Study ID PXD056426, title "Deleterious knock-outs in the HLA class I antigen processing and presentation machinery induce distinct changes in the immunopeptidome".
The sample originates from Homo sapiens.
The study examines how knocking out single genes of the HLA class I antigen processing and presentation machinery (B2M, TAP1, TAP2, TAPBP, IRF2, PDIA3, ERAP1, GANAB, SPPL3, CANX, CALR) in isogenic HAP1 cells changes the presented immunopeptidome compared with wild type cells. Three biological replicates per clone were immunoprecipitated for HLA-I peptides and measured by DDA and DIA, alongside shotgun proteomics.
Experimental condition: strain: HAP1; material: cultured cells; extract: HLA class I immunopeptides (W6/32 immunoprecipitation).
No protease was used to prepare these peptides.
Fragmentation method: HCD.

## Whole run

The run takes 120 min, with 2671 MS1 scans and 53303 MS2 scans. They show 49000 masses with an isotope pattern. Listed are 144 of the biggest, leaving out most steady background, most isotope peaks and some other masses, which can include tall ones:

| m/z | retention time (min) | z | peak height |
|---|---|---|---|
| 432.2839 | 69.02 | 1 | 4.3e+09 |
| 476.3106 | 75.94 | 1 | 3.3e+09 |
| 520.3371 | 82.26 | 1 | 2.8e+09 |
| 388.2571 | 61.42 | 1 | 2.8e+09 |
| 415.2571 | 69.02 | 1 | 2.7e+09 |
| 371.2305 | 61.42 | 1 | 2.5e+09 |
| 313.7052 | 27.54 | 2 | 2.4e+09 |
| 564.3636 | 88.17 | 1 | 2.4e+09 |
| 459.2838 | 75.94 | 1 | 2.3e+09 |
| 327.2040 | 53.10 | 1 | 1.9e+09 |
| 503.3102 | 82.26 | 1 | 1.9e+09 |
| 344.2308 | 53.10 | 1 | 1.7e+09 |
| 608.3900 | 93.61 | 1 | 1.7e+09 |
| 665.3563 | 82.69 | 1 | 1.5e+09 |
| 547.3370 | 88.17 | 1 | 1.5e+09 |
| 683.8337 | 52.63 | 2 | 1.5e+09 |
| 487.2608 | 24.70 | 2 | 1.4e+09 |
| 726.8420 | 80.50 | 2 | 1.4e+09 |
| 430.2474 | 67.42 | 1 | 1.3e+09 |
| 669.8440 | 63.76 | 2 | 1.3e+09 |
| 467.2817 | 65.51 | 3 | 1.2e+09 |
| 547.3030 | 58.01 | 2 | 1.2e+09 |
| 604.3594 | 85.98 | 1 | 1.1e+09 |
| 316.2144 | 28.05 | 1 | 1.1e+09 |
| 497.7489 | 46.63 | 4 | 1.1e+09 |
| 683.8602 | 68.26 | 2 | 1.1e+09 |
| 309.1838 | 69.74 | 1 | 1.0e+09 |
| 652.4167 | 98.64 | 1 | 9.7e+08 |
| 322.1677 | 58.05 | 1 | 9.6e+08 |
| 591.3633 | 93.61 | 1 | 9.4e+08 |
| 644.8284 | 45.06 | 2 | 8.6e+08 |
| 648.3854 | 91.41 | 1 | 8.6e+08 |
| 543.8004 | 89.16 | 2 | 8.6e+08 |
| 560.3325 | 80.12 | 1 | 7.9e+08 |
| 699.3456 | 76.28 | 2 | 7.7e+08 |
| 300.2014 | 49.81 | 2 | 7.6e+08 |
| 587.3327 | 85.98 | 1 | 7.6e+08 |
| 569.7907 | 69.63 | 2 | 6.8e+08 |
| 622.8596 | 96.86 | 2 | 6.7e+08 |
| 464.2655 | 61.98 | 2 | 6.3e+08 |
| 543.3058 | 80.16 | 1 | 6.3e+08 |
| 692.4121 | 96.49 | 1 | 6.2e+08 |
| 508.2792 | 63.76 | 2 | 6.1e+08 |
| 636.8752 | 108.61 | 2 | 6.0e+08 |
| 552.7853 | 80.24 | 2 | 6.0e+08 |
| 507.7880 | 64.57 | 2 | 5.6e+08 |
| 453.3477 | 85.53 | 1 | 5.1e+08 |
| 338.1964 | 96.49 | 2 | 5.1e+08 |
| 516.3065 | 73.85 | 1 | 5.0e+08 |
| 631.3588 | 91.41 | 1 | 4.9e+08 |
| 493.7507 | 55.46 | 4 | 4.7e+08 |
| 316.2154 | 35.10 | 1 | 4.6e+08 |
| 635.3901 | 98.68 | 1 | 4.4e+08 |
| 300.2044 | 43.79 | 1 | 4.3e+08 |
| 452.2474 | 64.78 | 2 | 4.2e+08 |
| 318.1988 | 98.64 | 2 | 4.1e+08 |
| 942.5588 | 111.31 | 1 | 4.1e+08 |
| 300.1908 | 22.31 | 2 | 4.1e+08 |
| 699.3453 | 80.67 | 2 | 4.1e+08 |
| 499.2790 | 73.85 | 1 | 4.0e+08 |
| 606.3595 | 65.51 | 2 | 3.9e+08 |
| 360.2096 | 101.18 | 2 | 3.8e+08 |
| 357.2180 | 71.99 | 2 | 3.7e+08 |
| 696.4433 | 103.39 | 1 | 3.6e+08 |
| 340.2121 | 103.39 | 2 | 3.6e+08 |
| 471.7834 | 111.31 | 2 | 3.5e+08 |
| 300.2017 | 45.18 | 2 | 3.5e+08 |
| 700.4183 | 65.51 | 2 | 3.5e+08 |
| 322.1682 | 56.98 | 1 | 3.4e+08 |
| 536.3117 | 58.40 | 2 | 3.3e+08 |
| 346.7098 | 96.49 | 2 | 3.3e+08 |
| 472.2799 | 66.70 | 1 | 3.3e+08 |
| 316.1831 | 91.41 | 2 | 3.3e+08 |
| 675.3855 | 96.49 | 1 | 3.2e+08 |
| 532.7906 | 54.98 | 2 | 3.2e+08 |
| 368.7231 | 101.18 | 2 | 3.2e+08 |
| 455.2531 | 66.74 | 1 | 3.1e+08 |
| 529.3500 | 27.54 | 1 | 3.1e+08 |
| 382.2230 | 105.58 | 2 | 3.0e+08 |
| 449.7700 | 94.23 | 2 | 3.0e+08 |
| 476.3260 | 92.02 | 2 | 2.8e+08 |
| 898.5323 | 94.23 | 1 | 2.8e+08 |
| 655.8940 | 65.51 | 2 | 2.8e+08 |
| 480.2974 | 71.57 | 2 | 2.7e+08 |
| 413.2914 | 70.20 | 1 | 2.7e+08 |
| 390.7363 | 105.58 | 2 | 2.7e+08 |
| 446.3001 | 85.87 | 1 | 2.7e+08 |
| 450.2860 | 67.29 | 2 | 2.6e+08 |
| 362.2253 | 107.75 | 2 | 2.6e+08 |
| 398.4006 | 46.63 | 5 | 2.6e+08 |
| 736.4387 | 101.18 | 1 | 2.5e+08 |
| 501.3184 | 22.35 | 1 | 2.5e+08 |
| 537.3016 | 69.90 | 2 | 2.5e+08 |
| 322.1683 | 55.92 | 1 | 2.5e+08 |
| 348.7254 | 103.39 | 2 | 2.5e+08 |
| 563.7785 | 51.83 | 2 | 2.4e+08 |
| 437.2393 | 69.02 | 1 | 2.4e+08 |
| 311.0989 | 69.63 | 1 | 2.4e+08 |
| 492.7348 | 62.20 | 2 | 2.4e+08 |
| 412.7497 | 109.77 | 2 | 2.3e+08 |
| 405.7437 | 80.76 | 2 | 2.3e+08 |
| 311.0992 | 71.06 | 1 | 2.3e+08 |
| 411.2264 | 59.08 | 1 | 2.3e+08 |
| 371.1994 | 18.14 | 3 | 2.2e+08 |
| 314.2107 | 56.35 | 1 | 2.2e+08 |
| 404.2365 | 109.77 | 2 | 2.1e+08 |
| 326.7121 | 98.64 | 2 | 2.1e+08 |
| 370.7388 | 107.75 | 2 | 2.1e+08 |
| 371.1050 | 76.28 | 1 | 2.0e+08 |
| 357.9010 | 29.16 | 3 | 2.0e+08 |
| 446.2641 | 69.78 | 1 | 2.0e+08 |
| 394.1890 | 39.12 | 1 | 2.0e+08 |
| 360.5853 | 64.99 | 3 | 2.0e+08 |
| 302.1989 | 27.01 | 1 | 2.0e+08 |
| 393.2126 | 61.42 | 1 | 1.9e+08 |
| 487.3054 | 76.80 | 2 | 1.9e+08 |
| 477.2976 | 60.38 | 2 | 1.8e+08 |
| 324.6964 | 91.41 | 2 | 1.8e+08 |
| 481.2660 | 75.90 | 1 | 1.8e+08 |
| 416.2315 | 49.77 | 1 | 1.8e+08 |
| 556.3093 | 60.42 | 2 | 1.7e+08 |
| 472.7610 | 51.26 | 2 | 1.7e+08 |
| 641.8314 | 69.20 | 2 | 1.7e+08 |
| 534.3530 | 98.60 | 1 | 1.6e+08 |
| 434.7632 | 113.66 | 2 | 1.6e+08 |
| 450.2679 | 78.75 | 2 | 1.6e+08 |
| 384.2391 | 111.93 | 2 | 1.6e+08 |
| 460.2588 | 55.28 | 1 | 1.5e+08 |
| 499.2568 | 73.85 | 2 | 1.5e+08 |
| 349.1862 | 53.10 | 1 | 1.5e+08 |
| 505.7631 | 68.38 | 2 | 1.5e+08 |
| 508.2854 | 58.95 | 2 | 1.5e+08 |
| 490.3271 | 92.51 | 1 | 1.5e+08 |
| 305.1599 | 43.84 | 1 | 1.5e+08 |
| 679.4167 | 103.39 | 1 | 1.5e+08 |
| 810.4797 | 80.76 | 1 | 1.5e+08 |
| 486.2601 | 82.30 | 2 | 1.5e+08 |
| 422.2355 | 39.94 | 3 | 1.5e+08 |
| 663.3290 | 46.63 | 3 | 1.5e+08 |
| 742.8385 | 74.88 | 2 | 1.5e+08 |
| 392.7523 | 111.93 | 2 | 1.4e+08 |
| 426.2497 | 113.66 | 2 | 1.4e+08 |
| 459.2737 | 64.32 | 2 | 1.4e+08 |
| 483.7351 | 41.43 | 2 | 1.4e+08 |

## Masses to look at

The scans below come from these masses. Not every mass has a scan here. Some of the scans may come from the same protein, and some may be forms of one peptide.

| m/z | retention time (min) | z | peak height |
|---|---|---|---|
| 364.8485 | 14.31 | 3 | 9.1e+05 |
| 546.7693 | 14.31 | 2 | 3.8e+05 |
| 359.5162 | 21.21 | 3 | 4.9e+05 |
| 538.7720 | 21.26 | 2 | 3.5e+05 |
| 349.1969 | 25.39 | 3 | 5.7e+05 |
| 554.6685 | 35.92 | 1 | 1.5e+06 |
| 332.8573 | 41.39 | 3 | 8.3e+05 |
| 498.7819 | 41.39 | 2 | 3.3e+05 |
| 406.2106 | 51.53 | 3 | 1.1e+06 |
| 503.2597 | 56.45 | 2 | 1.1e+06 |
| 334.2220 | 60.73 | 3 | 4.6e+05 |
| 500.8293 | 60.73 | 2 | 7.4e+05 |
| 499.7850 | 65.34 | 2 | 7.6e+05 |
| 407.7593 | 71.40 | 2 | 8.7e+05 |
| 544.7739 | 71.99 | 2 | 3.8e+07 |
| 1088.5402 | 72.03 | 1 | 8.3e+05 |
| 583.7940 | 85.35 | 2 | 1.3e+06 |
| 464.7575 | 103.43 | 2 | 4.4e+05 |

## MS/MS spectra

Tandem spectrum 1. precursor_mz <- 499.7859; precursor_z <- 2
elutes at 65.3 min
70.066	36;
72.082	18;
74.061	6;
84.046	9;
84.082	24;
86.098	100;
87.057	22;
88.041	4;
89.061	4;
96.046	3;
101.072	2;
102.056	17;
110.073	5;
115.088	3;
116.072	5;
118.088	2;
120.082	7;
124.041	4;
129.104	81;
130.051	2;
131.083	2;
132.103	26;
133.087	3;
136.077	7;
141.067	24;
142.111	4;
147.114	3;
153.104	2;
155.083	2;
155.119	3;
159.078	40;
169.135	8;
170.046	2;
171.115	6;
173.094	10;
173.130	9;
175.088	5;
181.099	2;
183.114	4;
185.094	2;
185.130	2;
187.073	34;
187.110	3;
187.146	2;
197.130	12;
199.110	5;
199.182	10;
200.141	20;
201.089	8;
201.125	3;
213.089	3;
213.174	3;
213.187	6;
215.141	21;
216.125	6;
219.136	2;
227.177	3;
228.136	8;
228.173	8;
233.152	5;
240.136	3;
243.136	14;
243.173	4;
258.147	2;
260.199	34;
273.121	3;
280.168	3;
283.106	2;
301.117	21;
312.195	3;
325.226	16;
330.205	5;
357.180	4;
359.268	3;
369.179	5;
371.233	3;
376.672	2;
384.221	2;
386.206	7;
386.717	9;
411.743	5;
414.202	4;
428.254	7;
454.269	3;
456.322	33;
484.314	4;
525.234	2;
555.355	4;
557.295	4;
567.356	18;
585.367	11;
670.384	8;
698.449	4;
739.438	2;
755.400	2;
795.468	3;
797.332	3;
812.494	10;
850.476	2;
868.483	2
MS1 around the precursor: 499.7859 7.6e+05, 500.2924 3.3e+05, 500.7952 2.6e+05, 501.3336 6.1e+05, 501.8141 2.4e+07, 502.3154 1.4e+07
Peak labels: 132.103 = y1+ +I, 260.199 = y2+ +K, 359.268 = y3+ +V, 456.322 = y4+ +P, 585.367 = y5+ +E, 698.449 = y6+ +I, 812.494 = y7+ +N, 187.073 = b2+ +GE, 301.117 = b3+ +N, 414.202 = b4+ +I, 243.173 = y2-NH3+, 567.356 = y5-H2O+, 795.468 = y7-NH3+, 283.106 = b3-H2O+, 525.234 = b5-H2O+, 159.078 = a2+, 273.121 = a3+, 386.206 = a4+, 169.135 = PV-CO internal, 197.130 = PV internal, 200.141 = NI-CO internal, 215.141 = IE-CO internal, 228.136 = NI internal, 228.173 = VK internal, 243.136 = IE internal, 325.226 = PVK internal, 357.180 = ENI internal, 454.269 = EPVK internal, 70.066 = immonium P, 72.082 = immonium V, 84.046 = immonium E-H2O, 84.082 = immonium K-NH3, 86.098 = immonium L/I, 87.057 = immonium N, 102.056 = immonium E
Top candidate: GENIEPVKI
Reliability: 0.99
Other candidates: none
From: PMS1 protein homolog 1 (PMS1, P54277)

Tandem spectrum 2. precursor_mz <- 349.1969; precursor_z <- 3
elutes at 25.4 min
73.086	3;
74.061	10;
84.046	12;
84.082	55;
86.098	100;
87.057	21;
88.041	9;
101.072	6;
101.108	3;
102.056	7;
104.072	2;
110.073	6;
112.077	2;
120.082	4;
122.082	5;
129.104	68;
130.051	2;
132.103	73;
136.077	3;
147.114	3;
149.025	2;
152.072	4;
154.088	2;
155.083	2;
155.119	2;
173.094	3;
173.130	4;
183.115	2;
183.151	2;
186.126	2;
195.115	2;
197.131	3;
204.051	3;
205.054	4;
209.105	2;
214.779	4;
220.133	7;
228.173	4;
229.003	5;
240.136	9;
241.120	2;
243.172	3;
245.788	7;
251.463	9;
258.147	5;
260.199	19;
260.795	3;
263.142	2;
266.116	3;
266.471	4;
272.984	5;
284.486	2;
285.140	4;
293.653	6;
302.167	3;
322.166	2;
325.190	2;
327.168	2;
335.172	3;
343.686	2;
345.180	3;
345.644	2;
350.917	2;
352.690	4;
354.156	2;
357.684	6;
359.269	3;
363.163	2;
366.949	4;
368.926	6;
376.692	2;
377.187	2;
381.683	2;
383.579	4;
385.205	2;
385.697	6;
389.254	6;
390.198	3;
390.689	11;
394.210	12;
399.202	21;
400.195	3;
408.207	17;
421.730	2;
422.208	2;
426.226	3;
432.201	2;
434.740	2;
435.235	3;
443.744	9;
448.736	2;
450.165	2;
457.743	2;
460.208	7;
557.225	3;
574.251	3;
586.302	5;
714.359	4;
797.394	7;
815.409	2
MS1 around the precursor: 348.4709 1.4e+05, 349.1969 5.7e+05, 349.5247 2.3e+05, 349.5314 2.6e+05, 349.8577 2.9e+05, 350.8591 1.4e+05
Peak labels: 132.103 = y1+ +L, 258.147 = b2+ +KE, 345.180 = b3+ +S, 173.094 = b3++, 815.409 = b7+, 408.207 = b7++, 457.743 = b8++ +V, 240.136 = b2-H2O+, 241.120 = b2-NH3+, 327.168 = b3-H2O+, 335.172 = b6-H2O++, 797.394 = b7-H2O+, 448.736 = b8-H2O++, 101.108 = a1+, 400.195 = DRQ internal, 84.046 = immonium E-H2O, 84.082 = immonium K-NH3, 86.098 = immonium L/I, 88.041 = immonium D, 101.072 = immonium Q, 102.056 = immonium E
Top candidate: KESADRQVL
Reliability: 0.99
Other candidates: none
From: Pericentrin (PCNT, O95613)

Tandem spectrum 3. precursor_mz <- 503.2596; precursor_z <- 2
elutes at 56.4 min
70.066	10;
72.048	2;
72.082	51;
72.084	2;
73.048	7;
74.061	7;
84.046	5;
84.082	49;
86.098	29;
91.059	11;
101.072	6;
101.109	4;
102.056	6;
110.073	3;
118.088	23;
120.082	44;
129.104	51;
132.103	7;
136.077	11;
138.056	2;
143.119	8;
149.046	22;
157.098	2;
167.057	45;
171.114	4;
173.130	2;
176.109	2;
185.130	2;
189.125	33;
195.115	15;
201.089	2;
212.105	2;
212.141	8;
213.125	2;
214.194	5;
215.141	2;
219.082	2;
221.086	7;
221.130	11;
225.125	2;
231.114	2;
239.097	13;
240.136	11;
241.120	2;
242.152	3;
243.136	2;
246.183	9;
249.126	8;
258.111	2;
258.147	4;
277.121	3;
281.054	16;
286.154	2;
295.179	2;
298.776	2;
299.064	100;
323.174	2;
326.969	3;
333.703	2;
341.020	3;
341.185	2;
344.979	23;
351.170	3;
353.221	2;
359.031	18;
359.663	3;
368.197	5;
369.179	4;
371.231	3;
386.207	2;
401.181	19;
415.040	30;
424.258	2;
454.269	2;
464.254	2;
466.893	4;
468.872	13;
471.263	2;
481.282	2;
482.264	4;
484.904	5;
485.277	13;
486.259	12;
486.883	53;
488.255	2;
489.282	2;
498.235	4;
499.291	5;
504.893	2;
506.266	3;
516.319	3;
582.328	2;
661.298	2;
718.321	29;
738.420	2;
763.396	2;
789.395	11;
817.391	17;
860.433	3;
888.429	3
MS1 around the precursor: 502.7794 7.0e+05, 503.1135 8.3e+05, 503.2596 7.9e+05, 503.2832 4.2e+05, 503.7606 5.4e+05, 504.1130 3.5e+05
Peak labels: 118.088 = y1+ +V, 189.125 = y2+ +A, 286.154 = b2+ +RE, 401.181 = b3+ +D, 498.235 = b4+ +P, 661.298 = b5+ +Y, 718.321 = b6+ +G, 359.663 = b6++, 817.391 = b7+ +V, 888.429 = b8+ +A, 171.114 = y2-H2O+, 789.395 = a7+, 860.433 = a8+, 488.255 = PYGVA internal, 70.066 = immonium P, 72.082 = immonium V, 84.046 = immonium E-H2O, 102.056 = immonium E, 136.077 = immonium Y
Top candidate: REDPYGVAV
Reliability: 0.99
Other candidates: none
From: Putative divalent cation/proton antiporter TMEM165 (TMEM165, Q9HC07)

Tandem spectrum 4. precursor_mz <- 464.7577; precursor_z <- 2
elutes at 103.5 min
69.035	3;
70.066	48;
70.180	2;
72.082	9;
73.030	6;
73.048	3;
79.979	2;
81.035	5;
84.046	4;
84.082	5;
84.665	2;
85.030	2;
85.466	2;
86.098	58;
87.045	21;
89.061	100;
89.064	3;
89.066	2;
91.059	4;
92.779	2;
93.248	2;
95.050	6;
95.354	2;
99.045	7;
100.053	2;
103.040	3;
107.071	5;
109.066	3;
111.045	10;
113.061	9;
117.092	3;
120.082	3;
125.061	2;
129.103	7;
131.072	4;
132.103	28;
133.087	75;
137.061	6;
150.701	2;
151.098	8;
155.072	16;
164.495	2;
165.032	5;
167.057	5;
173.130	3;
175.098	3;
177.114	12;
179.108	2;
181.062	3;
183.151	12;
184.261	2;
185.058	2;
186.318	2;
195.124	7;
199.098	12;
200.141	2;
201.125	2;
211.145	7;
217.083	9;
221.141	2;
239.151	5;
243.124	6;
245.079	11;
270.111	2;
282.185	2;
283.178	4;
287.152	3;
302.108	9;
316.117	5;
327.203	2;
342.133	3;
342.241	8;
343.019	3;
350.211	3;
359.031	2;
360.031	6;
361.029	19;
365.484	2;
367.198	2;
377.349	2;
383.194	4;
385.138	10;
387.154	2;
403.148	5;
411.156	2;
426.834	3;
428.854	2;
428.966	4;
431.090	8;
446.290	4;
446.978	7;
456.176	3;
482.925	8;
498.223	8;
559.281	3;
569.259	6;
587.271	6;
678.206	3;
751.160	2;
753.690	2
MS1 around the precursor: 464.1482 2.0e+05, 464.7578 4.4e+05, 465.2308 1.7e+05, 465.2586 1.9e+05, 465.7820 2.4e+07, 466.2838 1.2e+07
Peak labels: 132.103 = y1+ +L, 342.241 = y3+ +PI, 245.079 = b2+ +DE, 316.117 = b3+ +A, 403.148 = b4+ +S, 587.271 = b6+ +IA, 385.138 = b4-H2O+, 498.223 = b5-H2O+, 569.259 = b6-H2O+, 217.083 = a2+, 559.281 = a6+, 282.185 = IAP internal, 70.066 = immonium P, 84.046 = immonium E-H2O, 86.098 = immonium L/I
Top candidate: DEASIAPIL
Reliability: 0.99
Other candidates: none
From: FAD synthase (FLAD1, Q8NFF5)

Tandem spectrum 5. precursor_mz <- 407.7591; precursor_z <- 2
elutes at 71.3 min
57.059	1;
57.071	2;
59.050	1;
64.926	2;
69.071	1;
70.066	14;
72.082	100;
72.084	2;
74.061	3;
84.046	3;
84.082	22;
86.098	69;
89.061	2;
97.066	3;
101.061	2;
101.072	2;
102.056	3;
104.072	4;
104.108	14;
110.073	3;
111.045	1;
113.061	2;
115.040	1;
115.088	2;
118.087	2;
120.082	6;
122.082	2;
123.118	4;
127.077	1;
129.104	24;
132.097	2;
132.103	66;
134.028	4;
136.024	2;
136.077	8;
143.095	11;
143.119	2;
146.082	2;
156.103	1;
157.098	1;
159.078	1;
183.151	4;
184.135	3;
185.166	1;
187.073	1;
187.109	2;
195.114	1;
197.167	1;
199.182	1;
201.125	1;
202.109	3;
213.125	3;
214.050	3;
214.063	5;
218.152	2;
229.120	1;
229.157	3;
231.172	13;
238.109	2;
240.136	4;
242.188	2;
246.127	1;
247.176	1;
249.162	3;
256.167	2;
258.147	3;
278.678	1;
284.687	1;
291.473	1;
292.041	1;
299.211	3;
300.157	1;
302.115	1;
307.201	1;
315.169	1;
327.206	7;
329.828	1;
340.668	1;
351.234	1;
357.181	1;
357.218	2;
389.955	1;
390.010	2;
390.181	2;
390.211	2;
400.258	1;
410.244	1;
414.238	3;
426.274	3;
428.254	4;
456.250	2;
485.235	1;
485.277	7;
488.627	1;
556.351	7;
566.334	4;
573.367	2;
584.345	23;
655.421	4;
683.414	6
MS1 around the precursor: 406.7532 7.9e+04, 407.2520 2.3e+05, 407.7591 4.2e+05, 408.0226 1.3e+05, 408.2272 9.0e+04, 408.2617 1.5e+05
Peak labels: 132.103 = y1+ +L, 231.172 = y2+ +V, 258.147 = b2+ +KE, 315.169 = b3+ +G, 428.254 = b4+ +I, 485.277 = b5+ +G, 584.345 = b6+ +V, 683.414 = b7+ +V, 240.136 = b2-H2O+, 410.244 = b4-H2O+, 566.334 = b6-H2O+, 400.258 = a4+, 556.351 = a6+, 655.421 = a7+, 129.104 = GV-CO internal, 157.098 = GV internal, 159.078 = EG-CO internal, 187.073 = EG internal, 256.167 = GVV internal, 300.157 = EGI internal, 327.206 = GIGV internal, 357.181 = EGIG internal, 72.082 = immonium V, 84.046 = immonium E-H2O, 84.082 = immonium K-NH3, 86.098 = immonium L/I, 102.056 = immonium E
Top candidate: KEGIGVVL
Reliability: 0.90
Other candidates: none
From: Kinesin-like protein KIF16B (KIF16B, Q96L93)

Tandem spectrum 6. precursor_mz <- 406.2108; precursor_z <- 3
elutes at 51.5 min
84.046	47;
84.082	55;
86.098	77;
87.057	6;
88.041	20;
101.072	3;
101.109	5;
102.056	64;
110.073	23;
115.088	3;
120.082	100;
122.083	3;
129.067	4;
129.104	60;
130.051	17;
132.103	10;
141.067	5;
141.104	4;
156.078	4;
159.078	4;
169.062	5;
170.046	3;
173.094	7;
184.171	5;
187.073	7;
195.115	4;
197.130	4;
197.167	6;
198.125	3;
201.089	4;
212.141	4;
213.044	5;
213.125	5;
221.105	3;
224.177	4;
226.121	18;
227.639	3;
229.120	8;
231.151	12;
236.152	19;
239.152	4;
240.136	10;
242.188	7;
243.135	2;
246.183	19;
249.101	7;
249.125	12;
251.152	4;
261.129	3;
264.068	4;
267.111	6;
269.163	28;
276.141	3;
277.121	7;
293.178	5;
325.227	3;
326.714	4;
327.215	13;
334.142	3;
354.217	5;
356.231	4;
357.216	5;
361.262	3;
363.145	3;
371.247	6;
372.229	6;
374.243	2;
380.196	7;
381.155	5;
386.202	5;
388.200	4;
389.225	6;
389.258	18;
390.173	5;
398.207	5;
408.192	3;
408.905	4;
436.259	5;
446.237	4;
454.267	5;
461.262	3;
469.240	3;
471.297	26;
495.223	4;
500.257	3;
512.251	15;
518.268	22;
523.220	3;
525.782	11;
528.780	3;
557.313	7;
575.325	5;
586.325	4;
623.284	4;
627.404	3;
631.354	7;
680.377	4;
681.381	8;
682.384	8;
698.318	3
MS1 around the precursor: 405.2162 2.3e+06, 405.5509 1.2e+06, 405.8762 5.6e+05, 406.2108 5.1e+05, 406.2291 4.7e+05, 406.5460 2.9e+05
Peak labels: no ion series assigned
Top candidate: no reliable match

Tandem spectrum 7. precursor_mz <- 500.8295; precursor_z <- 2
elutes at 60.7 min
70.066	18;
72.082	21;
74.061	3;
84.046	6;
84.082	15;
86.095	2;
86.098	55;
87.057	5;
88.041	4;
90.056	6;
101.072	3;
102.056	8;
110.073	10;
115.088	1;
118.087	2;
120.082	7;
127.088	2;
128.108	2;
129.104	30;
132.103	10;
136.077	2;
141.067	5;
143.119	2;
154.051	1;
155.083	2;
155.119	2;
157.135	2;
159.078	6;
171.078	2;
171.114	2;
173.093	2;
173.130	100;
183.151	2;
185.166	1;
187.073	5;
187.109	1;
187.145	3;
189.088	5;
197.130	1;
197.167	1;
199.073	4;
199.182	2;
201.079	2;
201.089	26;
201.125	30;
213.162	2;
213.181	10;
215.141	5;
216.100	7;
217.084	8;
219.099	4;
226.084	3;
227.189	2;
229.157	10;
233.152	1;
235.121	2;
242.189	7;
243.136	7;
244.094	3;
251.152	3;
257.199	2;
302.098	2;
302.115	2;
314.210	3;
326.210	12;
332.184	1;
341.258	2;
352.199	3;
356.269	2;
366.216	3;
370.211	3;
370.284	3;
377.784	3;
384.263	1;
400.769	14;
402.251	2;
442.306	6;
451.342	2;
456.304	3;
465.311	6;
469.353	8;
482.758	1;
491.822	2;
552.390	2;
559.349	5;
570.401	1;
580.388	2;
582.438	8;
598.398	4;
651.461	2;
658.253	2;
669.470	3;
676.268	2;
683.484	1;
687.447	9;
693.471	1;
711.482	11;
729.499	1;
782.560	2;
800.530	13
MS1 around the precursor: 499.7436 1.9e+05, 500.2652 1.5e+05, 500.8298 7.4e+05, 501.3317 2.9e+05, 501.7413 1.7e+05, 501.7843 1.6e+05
Peak labels: 90.056 = y1+ +A, 219.099 = y2+ +E, 332.184 = y3+ +L, 559.349 = y5+ +KV, 687.447 = y6+ +K, 800.530 = y7+ +L, 400.769 = y7++, 201.125 = b2+ +SI, 314.210 = b3+ +L, 442.306 = b4+ +K, 570.401 = b5+ +K, 669.470 = b6+ +V, 782.560 = b7+ +L, 456.304 = b8++ +E, 201.089 = y2-H2O+, 552.390 = b5-H2O+, 651.461 = b6-H2O+, 173.130 = a2+, 491.822 = parent-H2O++, 185.166 = VL-CO internal, 213.162 = VL internal, 215.141 = LE-CO internal, 242.189 = LK internal, 243.136 = LE internal, 257.199 = KK internal, 341.258 = KVL internal, 356.269 = KKV internal, 370.284 = LKK internal, 469.353 = LKKV internal, 72.082 = immonium V, 84.046 = immonium E-H2O, 84.082 = immonium K-NH3, 86.098 = immonium L/I, 102.056 = immonium E
Top candidate: SILKKVLEA
Reliability: 0.99
Other candidates: none
From: Proliferating cell nuclear antigen (PCNA, P12004)

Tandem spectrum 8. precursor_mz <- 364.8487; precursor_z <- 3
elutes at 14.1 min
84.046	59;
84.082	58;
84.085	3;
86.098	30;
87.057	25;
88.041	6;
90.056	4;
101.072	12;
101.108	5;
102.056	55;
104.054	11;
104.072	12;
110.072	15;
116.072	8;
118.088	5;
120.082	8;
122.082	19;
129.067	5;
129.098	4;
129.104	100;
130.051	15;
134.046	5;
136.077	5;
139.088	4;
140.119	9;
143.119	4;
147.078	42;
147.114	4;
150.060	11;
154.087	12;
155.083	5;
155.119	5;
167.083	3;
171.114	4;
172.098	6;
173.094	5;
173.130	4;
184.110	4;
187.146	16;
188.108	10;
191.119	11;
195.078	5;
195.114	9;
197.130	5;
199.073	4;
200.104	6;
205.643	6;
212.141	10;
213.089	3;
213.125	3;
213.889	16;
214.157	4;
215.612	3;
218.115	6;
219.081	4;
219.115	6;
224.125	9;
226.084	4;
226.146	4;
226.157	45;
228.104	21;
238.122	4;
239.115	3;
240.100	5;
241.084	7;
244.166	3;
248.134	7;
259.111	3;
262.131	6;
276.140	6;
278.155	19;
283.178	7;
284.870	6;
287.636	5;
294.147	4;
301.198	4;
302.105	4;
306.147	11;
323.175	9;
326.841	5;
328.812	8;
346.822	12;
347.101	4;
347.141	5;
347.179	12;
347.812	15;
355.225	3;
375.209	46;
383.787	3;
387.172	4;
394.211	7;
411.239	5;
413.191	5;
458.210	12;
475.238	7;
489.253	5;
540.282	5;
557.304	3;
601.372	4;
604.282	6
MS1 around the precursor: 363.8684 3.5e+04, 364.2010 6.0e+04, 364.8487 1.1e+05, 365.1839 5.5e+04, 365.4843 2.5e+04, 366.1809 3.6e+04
Peak labels: 150.060 = y1+ +M, 278.155 = y2+ +K, 375.209 = y3+ +P, 188.108 = y3++, 489.253 = y4+ +N, 276.140 = b2+ +KM[Oxidation], 347.179 = b3+ +A, 475.238 = b4+ +Q, 238.122 = b4++, 604.282 = b5+ +E, 212.141 = b2-CH4SO+, 259.111 = b2-NH3+, 283.178 = b3-CH4SO+, 411.239 = b4-CH4SO+, 458.210 = b4-NH3+, 540.282 = b5-CH4SO+, 101.108 = a1+, 84.046 = immonium E-H2O, 84.082 = immonium K-NH3, 87.057 = immonium N, 101.072 = immonium Q, 102.056 = immonium E, 104.054 = immonium M
Top candidate: KM[Oxidation]AQENPKM
Reliability: 0.99
Other candidates: none
From: Transcription factor SOX-2 (SOX2, P48431) (or a close relative)

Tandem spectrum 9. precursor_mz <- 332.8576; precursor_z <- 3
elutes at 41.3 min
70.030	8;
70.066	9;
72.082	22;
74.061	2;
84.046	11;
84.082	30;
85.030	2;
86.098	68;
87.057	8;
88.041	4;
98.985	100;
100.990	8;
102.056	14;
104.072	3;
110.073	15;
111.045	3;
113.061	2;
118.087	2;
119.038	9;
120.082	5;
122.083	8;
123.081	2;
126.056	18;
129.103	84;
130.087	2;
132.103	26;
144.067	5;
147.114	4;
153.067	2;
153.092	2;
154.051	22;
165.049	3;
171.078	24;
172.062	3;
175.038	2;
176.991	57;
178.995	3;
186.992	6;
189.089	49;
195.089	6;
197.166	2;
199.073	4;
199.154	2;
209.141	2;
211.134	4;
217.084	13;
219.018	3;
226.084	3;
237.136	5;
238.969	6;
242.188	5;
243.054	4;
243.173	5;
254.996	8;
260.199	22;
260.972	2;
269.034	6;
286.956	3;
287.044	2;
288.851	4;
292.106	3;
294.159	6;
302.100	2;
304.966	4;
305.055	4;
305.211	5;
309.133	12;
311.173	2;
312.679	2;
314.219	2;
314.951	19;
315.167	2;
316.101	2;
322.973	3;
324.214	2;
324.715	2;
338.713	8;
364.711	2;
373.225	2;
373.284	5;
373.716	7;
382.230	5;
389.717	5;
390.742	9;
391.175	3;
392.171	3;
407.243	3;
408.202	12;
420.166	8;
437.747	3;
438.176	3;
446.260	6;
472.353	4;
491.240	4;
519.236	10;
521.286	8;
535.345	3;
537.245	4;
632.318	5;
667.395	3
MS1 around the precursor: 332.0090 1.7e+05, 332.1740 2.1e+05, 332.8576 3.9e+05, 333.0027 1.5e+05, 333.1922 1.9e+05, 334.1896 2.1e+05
Peak labels: 132.103 = y1+ +L, 260.199 = y2+ +K, 373.284 = y3+ +I, 472.353 = y4+ +V, 305.211 = y5++ +H, 390.742 = y7++ +NG, 217.084 = b2+ +SE, 242.188 = y2-H2O+, 243.173 = y2-NH3+, 382.230 = y7-NH3++, 446.260 = y8-H2O++, 199.073 = b2-H2O+, 189.089 = a2+, 294.159 = GHV internal, 309.133 = NGH internal, 407.243 = GHVI internal, 408.202 = NGHV internal, 438.176 = ENGH internal, 72.082 = immonium V, 84.046 = immonium E-H2O, 84.082 = immonium K-NH3, 86.098 = immonium L/I, 87.057 = immonium N, 102.056 = immonium E, 110.073 = immonium H
Top candidate: SENGHVIKL
Reliability: 0.99
Other candidates: none
From: Inactive dipeptidyl peptidase 10 (DPP10, Q8N608)

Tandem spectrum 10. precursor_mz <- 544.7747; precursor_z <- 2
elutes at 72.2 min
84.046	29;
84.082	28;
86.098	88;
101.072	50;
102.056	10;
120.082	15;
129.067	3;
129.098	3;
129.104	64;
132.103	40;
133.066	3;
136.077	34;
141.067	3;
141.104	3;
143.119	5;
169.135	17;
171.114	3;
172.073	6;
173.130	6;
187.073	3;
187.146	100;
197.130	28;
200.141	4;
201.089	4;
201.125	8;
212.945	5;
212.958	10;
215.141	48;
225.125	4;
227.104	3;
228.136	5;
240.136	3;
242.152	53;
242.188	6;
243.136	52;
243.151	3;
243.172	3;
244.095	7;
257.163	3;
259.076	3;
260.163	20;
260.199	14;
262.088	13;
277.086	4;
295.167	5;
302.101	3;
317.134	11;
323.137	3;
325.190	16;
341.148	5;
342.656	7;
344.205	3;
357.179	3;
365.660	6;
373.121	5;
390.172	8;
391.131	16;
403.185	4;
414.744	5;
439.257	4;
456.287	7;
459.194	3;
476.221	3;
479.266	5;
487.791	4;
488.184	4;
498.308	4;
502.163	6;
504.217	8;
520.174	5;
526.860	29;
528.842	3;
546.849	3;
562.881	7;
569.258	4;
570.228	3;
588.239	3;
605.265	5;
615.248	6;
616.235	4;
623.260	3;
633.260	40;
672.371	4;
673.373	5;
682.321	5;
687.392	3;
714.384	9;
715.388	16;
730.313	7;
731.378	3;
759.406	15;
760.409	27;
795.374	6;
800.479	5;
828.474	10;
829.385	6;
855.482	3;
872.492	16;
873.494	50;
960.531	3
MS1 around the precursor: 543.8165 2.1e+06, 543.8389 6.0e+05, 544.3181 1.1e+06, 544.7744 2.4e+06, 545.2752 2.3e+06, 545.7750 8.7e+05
Peak labels: 132.103 = y1+ +L, 260.163 = y2+ +Q, 456.287 = y4+ +PV, 243.136 = b2+ +IE, 390.172 = b3+ +M[Oxidation], 504.217 = b4+ +N, 633.260 = b5+ +E, 730.313 = b6+ +P, 829.385 = b7+ +V, 242.152 = y2-H2O+, 439.257 = y4-NH3+, 225.125 = b2-H2O+, 569.258 = b5-CH4SO+, 615.248 = b5-H2O+, 616.235 = b5-NH3+, 215.141 = a2+, 476.221 = a4+, 605.265 = a5+, 323.137 = NEP-H2O internal, 325.190 = PVQ internal, 341.148 = NEP internal, 373.121 = EM[Oxidation]N-H2O internal, 391.131 = EM[Oxidation]N internal, 488.184 = M[Oxidation]NEP internal, 520.174 = EM[Oxidation]NE internal, 84.046 = immonium E-H2O, 86.098 = immonium L/I, 101.072 = immonium Q, 102.056 = immonium E, 243.151 = y2-H2O+ 13C
Top candidate: IEM[Oxidation]NEPVQL
Reliability: 0.99
Other candidates: none
From: Proliferating cell nuclear antigen (PCNA, P12004)
Probable co-eluting peptide: TLLSLRPSEA (2+), giving 403.185 = y4+, 672.371 = y6+, 759.406 = y7+, 872.492 = y8+

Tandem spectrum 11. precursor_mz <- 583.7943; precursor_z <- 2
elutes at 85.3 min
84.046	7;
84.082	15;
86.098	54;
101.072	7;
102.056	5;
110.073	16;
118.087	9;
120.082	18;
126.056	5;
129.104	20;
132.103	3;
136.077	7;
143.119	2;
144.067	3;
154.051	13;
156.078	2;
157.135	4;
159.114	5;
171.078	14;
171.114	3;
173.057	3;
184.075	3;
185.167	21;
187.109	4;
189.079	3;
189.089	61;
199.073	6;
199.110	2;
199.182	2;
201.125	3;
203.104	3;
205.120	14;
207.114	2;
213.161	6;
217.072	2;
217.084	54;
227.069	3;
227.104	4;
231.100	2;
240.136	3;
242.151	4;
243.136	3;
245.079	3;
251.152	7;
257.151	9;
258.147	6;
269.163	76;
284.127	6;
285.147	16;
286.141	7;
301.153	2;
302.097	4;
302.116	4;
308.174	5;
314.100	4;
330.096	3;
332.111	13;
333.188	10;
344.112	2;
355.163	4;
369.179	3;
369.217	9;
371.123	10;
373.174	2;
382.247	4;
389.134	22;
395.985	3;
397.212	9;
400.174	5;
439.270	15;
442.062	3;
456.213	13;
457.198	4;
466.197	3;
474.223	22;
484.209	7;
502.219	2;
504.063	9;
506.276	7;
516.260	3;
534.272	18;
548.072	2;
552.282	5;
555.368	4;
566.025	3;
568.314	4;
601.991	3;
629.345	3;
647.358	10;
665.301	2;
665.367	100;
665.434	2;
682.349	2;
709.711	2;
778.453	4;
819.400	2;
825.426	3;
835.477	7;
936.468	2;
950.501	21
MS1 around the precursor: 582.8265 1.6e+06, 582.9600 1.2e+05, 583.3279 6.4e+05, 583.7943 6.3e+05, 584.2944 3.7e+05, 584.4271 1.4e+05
Peak labels: 132.103 = y1+ +L, 269.163 = y2+ +H, 382.247 = y3+ +I, 439.270 = y4+ +G, 568.314 = y5+ +E, 665.367 = y6+ +P, 333.188 = y6++, 778.453 = y7+ +L, 835.477 = y8+ +G, 950.501 = y9+ +D, 217.084 = b2+ +SE, 332.111 = b3+ +D, 389.134 = b4+ +G, 502.219 = b5+ +L, 251.152 = y2-H2O+, 647.358 = y6-H2O+, 199.073 = b2-H2O+, 314.100 = b3-H2O+, 371.123 = b4-H2O+, 484.209 = b5-H2O+, 189.089 = a2+, 474.223 = a5+, 143.119 = GL-CO internal, 171.114 = GL internal, 173.057 = DG internal, 199.110 = PE-CO internal, 227.069 = ED-H2O internal, 227.104 = PE internal, 245.079 = ED internal, 284.127 = PEG internal, 286.141 = DGL internal, 302.097 = EDG internal, 308.174 = GIH internal, 397.212 = GLPE internal, 534.272 = PEGIH internal, 84.046 = immonium E-H2O, 86.098 = immonium L/I, 102.056 = immonium E, 110.073 = immonium H
Top candidate: SEDGLPEGIHL
Reliability: 0.99
Other candidates: none
From: Zinc finger protein 217 (ZNF217, O75362)

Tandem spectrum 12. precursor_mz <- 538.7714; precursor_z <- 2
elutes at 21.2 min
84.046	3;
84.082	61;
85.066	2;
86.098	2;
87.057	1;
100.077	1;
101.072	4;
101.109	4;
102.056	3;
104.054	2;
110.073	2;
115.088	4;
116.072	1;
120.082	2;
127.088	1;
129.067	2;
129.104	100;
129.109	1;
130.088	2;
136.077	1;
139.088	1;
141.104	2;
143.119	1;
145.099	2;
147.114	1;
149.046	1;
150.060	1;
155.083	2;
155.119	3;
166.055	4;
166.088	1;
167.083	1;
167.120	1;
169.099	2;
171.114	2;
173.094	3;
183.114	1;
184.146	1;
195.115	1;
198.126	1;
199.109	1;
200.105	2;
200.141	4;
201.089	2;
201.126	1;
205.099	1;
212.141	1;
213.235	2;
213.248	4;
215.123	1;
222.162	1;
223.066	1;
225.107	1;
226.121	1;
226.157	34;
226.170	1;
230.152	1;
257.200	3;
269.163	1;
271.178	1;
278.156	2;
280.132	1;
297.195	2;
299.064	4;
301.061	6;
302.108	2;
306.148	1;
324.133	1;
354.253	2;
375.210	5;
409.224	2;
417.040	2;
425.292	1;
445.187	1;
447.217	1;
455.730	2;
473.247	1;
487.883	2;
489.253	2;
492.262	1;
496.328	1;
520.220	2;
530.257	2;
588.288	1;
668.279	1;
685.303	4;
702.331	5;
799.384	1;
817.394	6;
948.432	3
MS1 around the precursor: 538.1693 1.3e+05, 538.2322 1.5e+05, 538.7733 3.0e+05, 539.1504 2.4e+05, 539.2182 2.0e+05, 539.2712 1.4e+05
Compared with scan 8, this peptide measures about 16.00 Da lighter. The peaks in common include scan 8's y1+, y2+, y3+ and y4+. Shifted by that mass: scan 8's b5+ to 588.288.
Peak labels: 150.060 = y1+ +M, 278.156 = y2+ +K, 375.210 = y3+ +P, 489.253 = y4+ +N, 817.394 = y7+ +AQE, 948.432 = y8+ +M, 588.288 = b5+, 702.331 = b6+ +N, 799.384 = b7+ +P, 685.303 = b6-NH3+, 455.730 = b8-NH3++, 101.109 = a1+, 530.257 = parent-NH3++, 84.046 = immonium E-H2O, 84.082 = immonium K-NH3, 87.057 = immonium N, 101.072 = immonium Q, 102.056 = immonium E, 104.054 = immonium M
Top candidate: KMAQENPKM
Reliability: 0.90
Other candidates: none
From: Transcription factor SOX-2 (SOX2, P48431) (or a close relative)

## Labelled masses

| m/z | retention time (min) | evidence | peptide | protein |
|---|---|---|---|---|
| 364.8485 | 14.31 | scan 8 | KM[Oxidation]AQENPKM | SOX2 (or a close relative) |
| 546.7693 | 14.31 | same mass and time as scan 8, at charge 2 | KM[Oxidation]AQENPKM | SOX2 (or a close relative) |
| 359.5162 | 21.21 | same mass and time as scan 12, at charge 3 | KMAQENPKM | SOX2 (or a close relative) |
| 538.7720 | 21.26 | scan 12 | KMAQENPKM | SOX2 (or a close relative) |
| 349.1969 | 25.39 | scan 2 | KESADRQVL | PCNT |
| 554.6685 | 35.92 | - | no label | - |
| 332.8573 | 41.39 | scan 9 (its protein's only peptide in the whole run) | SENGHVIKL | DPP10 (rests on one peptide) |
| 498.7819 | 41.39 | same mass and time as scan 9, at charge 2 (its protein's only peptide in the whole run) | SENGHVIKL | DPP10 (rests on one peptide) |
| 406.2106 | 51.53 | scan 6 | no label | - |
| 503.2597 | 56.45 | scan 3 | REDPYGVAV | TMEM165 |
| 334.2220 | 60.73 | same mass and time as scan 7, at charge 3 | SILKKVLEA | PCNA |
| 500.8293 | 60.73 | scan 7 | SILKKVLEA | PCNA |
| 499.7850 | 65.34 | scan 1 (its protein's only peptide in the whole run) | GENIEPVKI | PMS1 (rests on one peptide) |
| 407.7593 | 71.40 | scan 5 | KEGIGVVL | KIF16B |
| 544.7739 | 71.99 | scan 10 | IEM[Oxidation]NEPVQL | PCNA |
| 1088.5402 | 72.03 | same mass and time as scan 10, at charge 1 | IEM[Oxidation]NEPVQL | PCNA |
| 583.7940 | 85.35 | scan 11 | SEDGLPEGIHL | ZNF217 |
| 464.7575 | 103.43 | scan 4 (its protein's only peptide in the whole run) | DEASIAPIL | FLAD1 (rests on one peptide) |

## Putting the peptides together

- Scans 7 and 10: 2 peptides of Proliferating cell nuclear antigen (PCNA, P12004). These scans cover residues 10-18 and 197-205 of its 261 residues.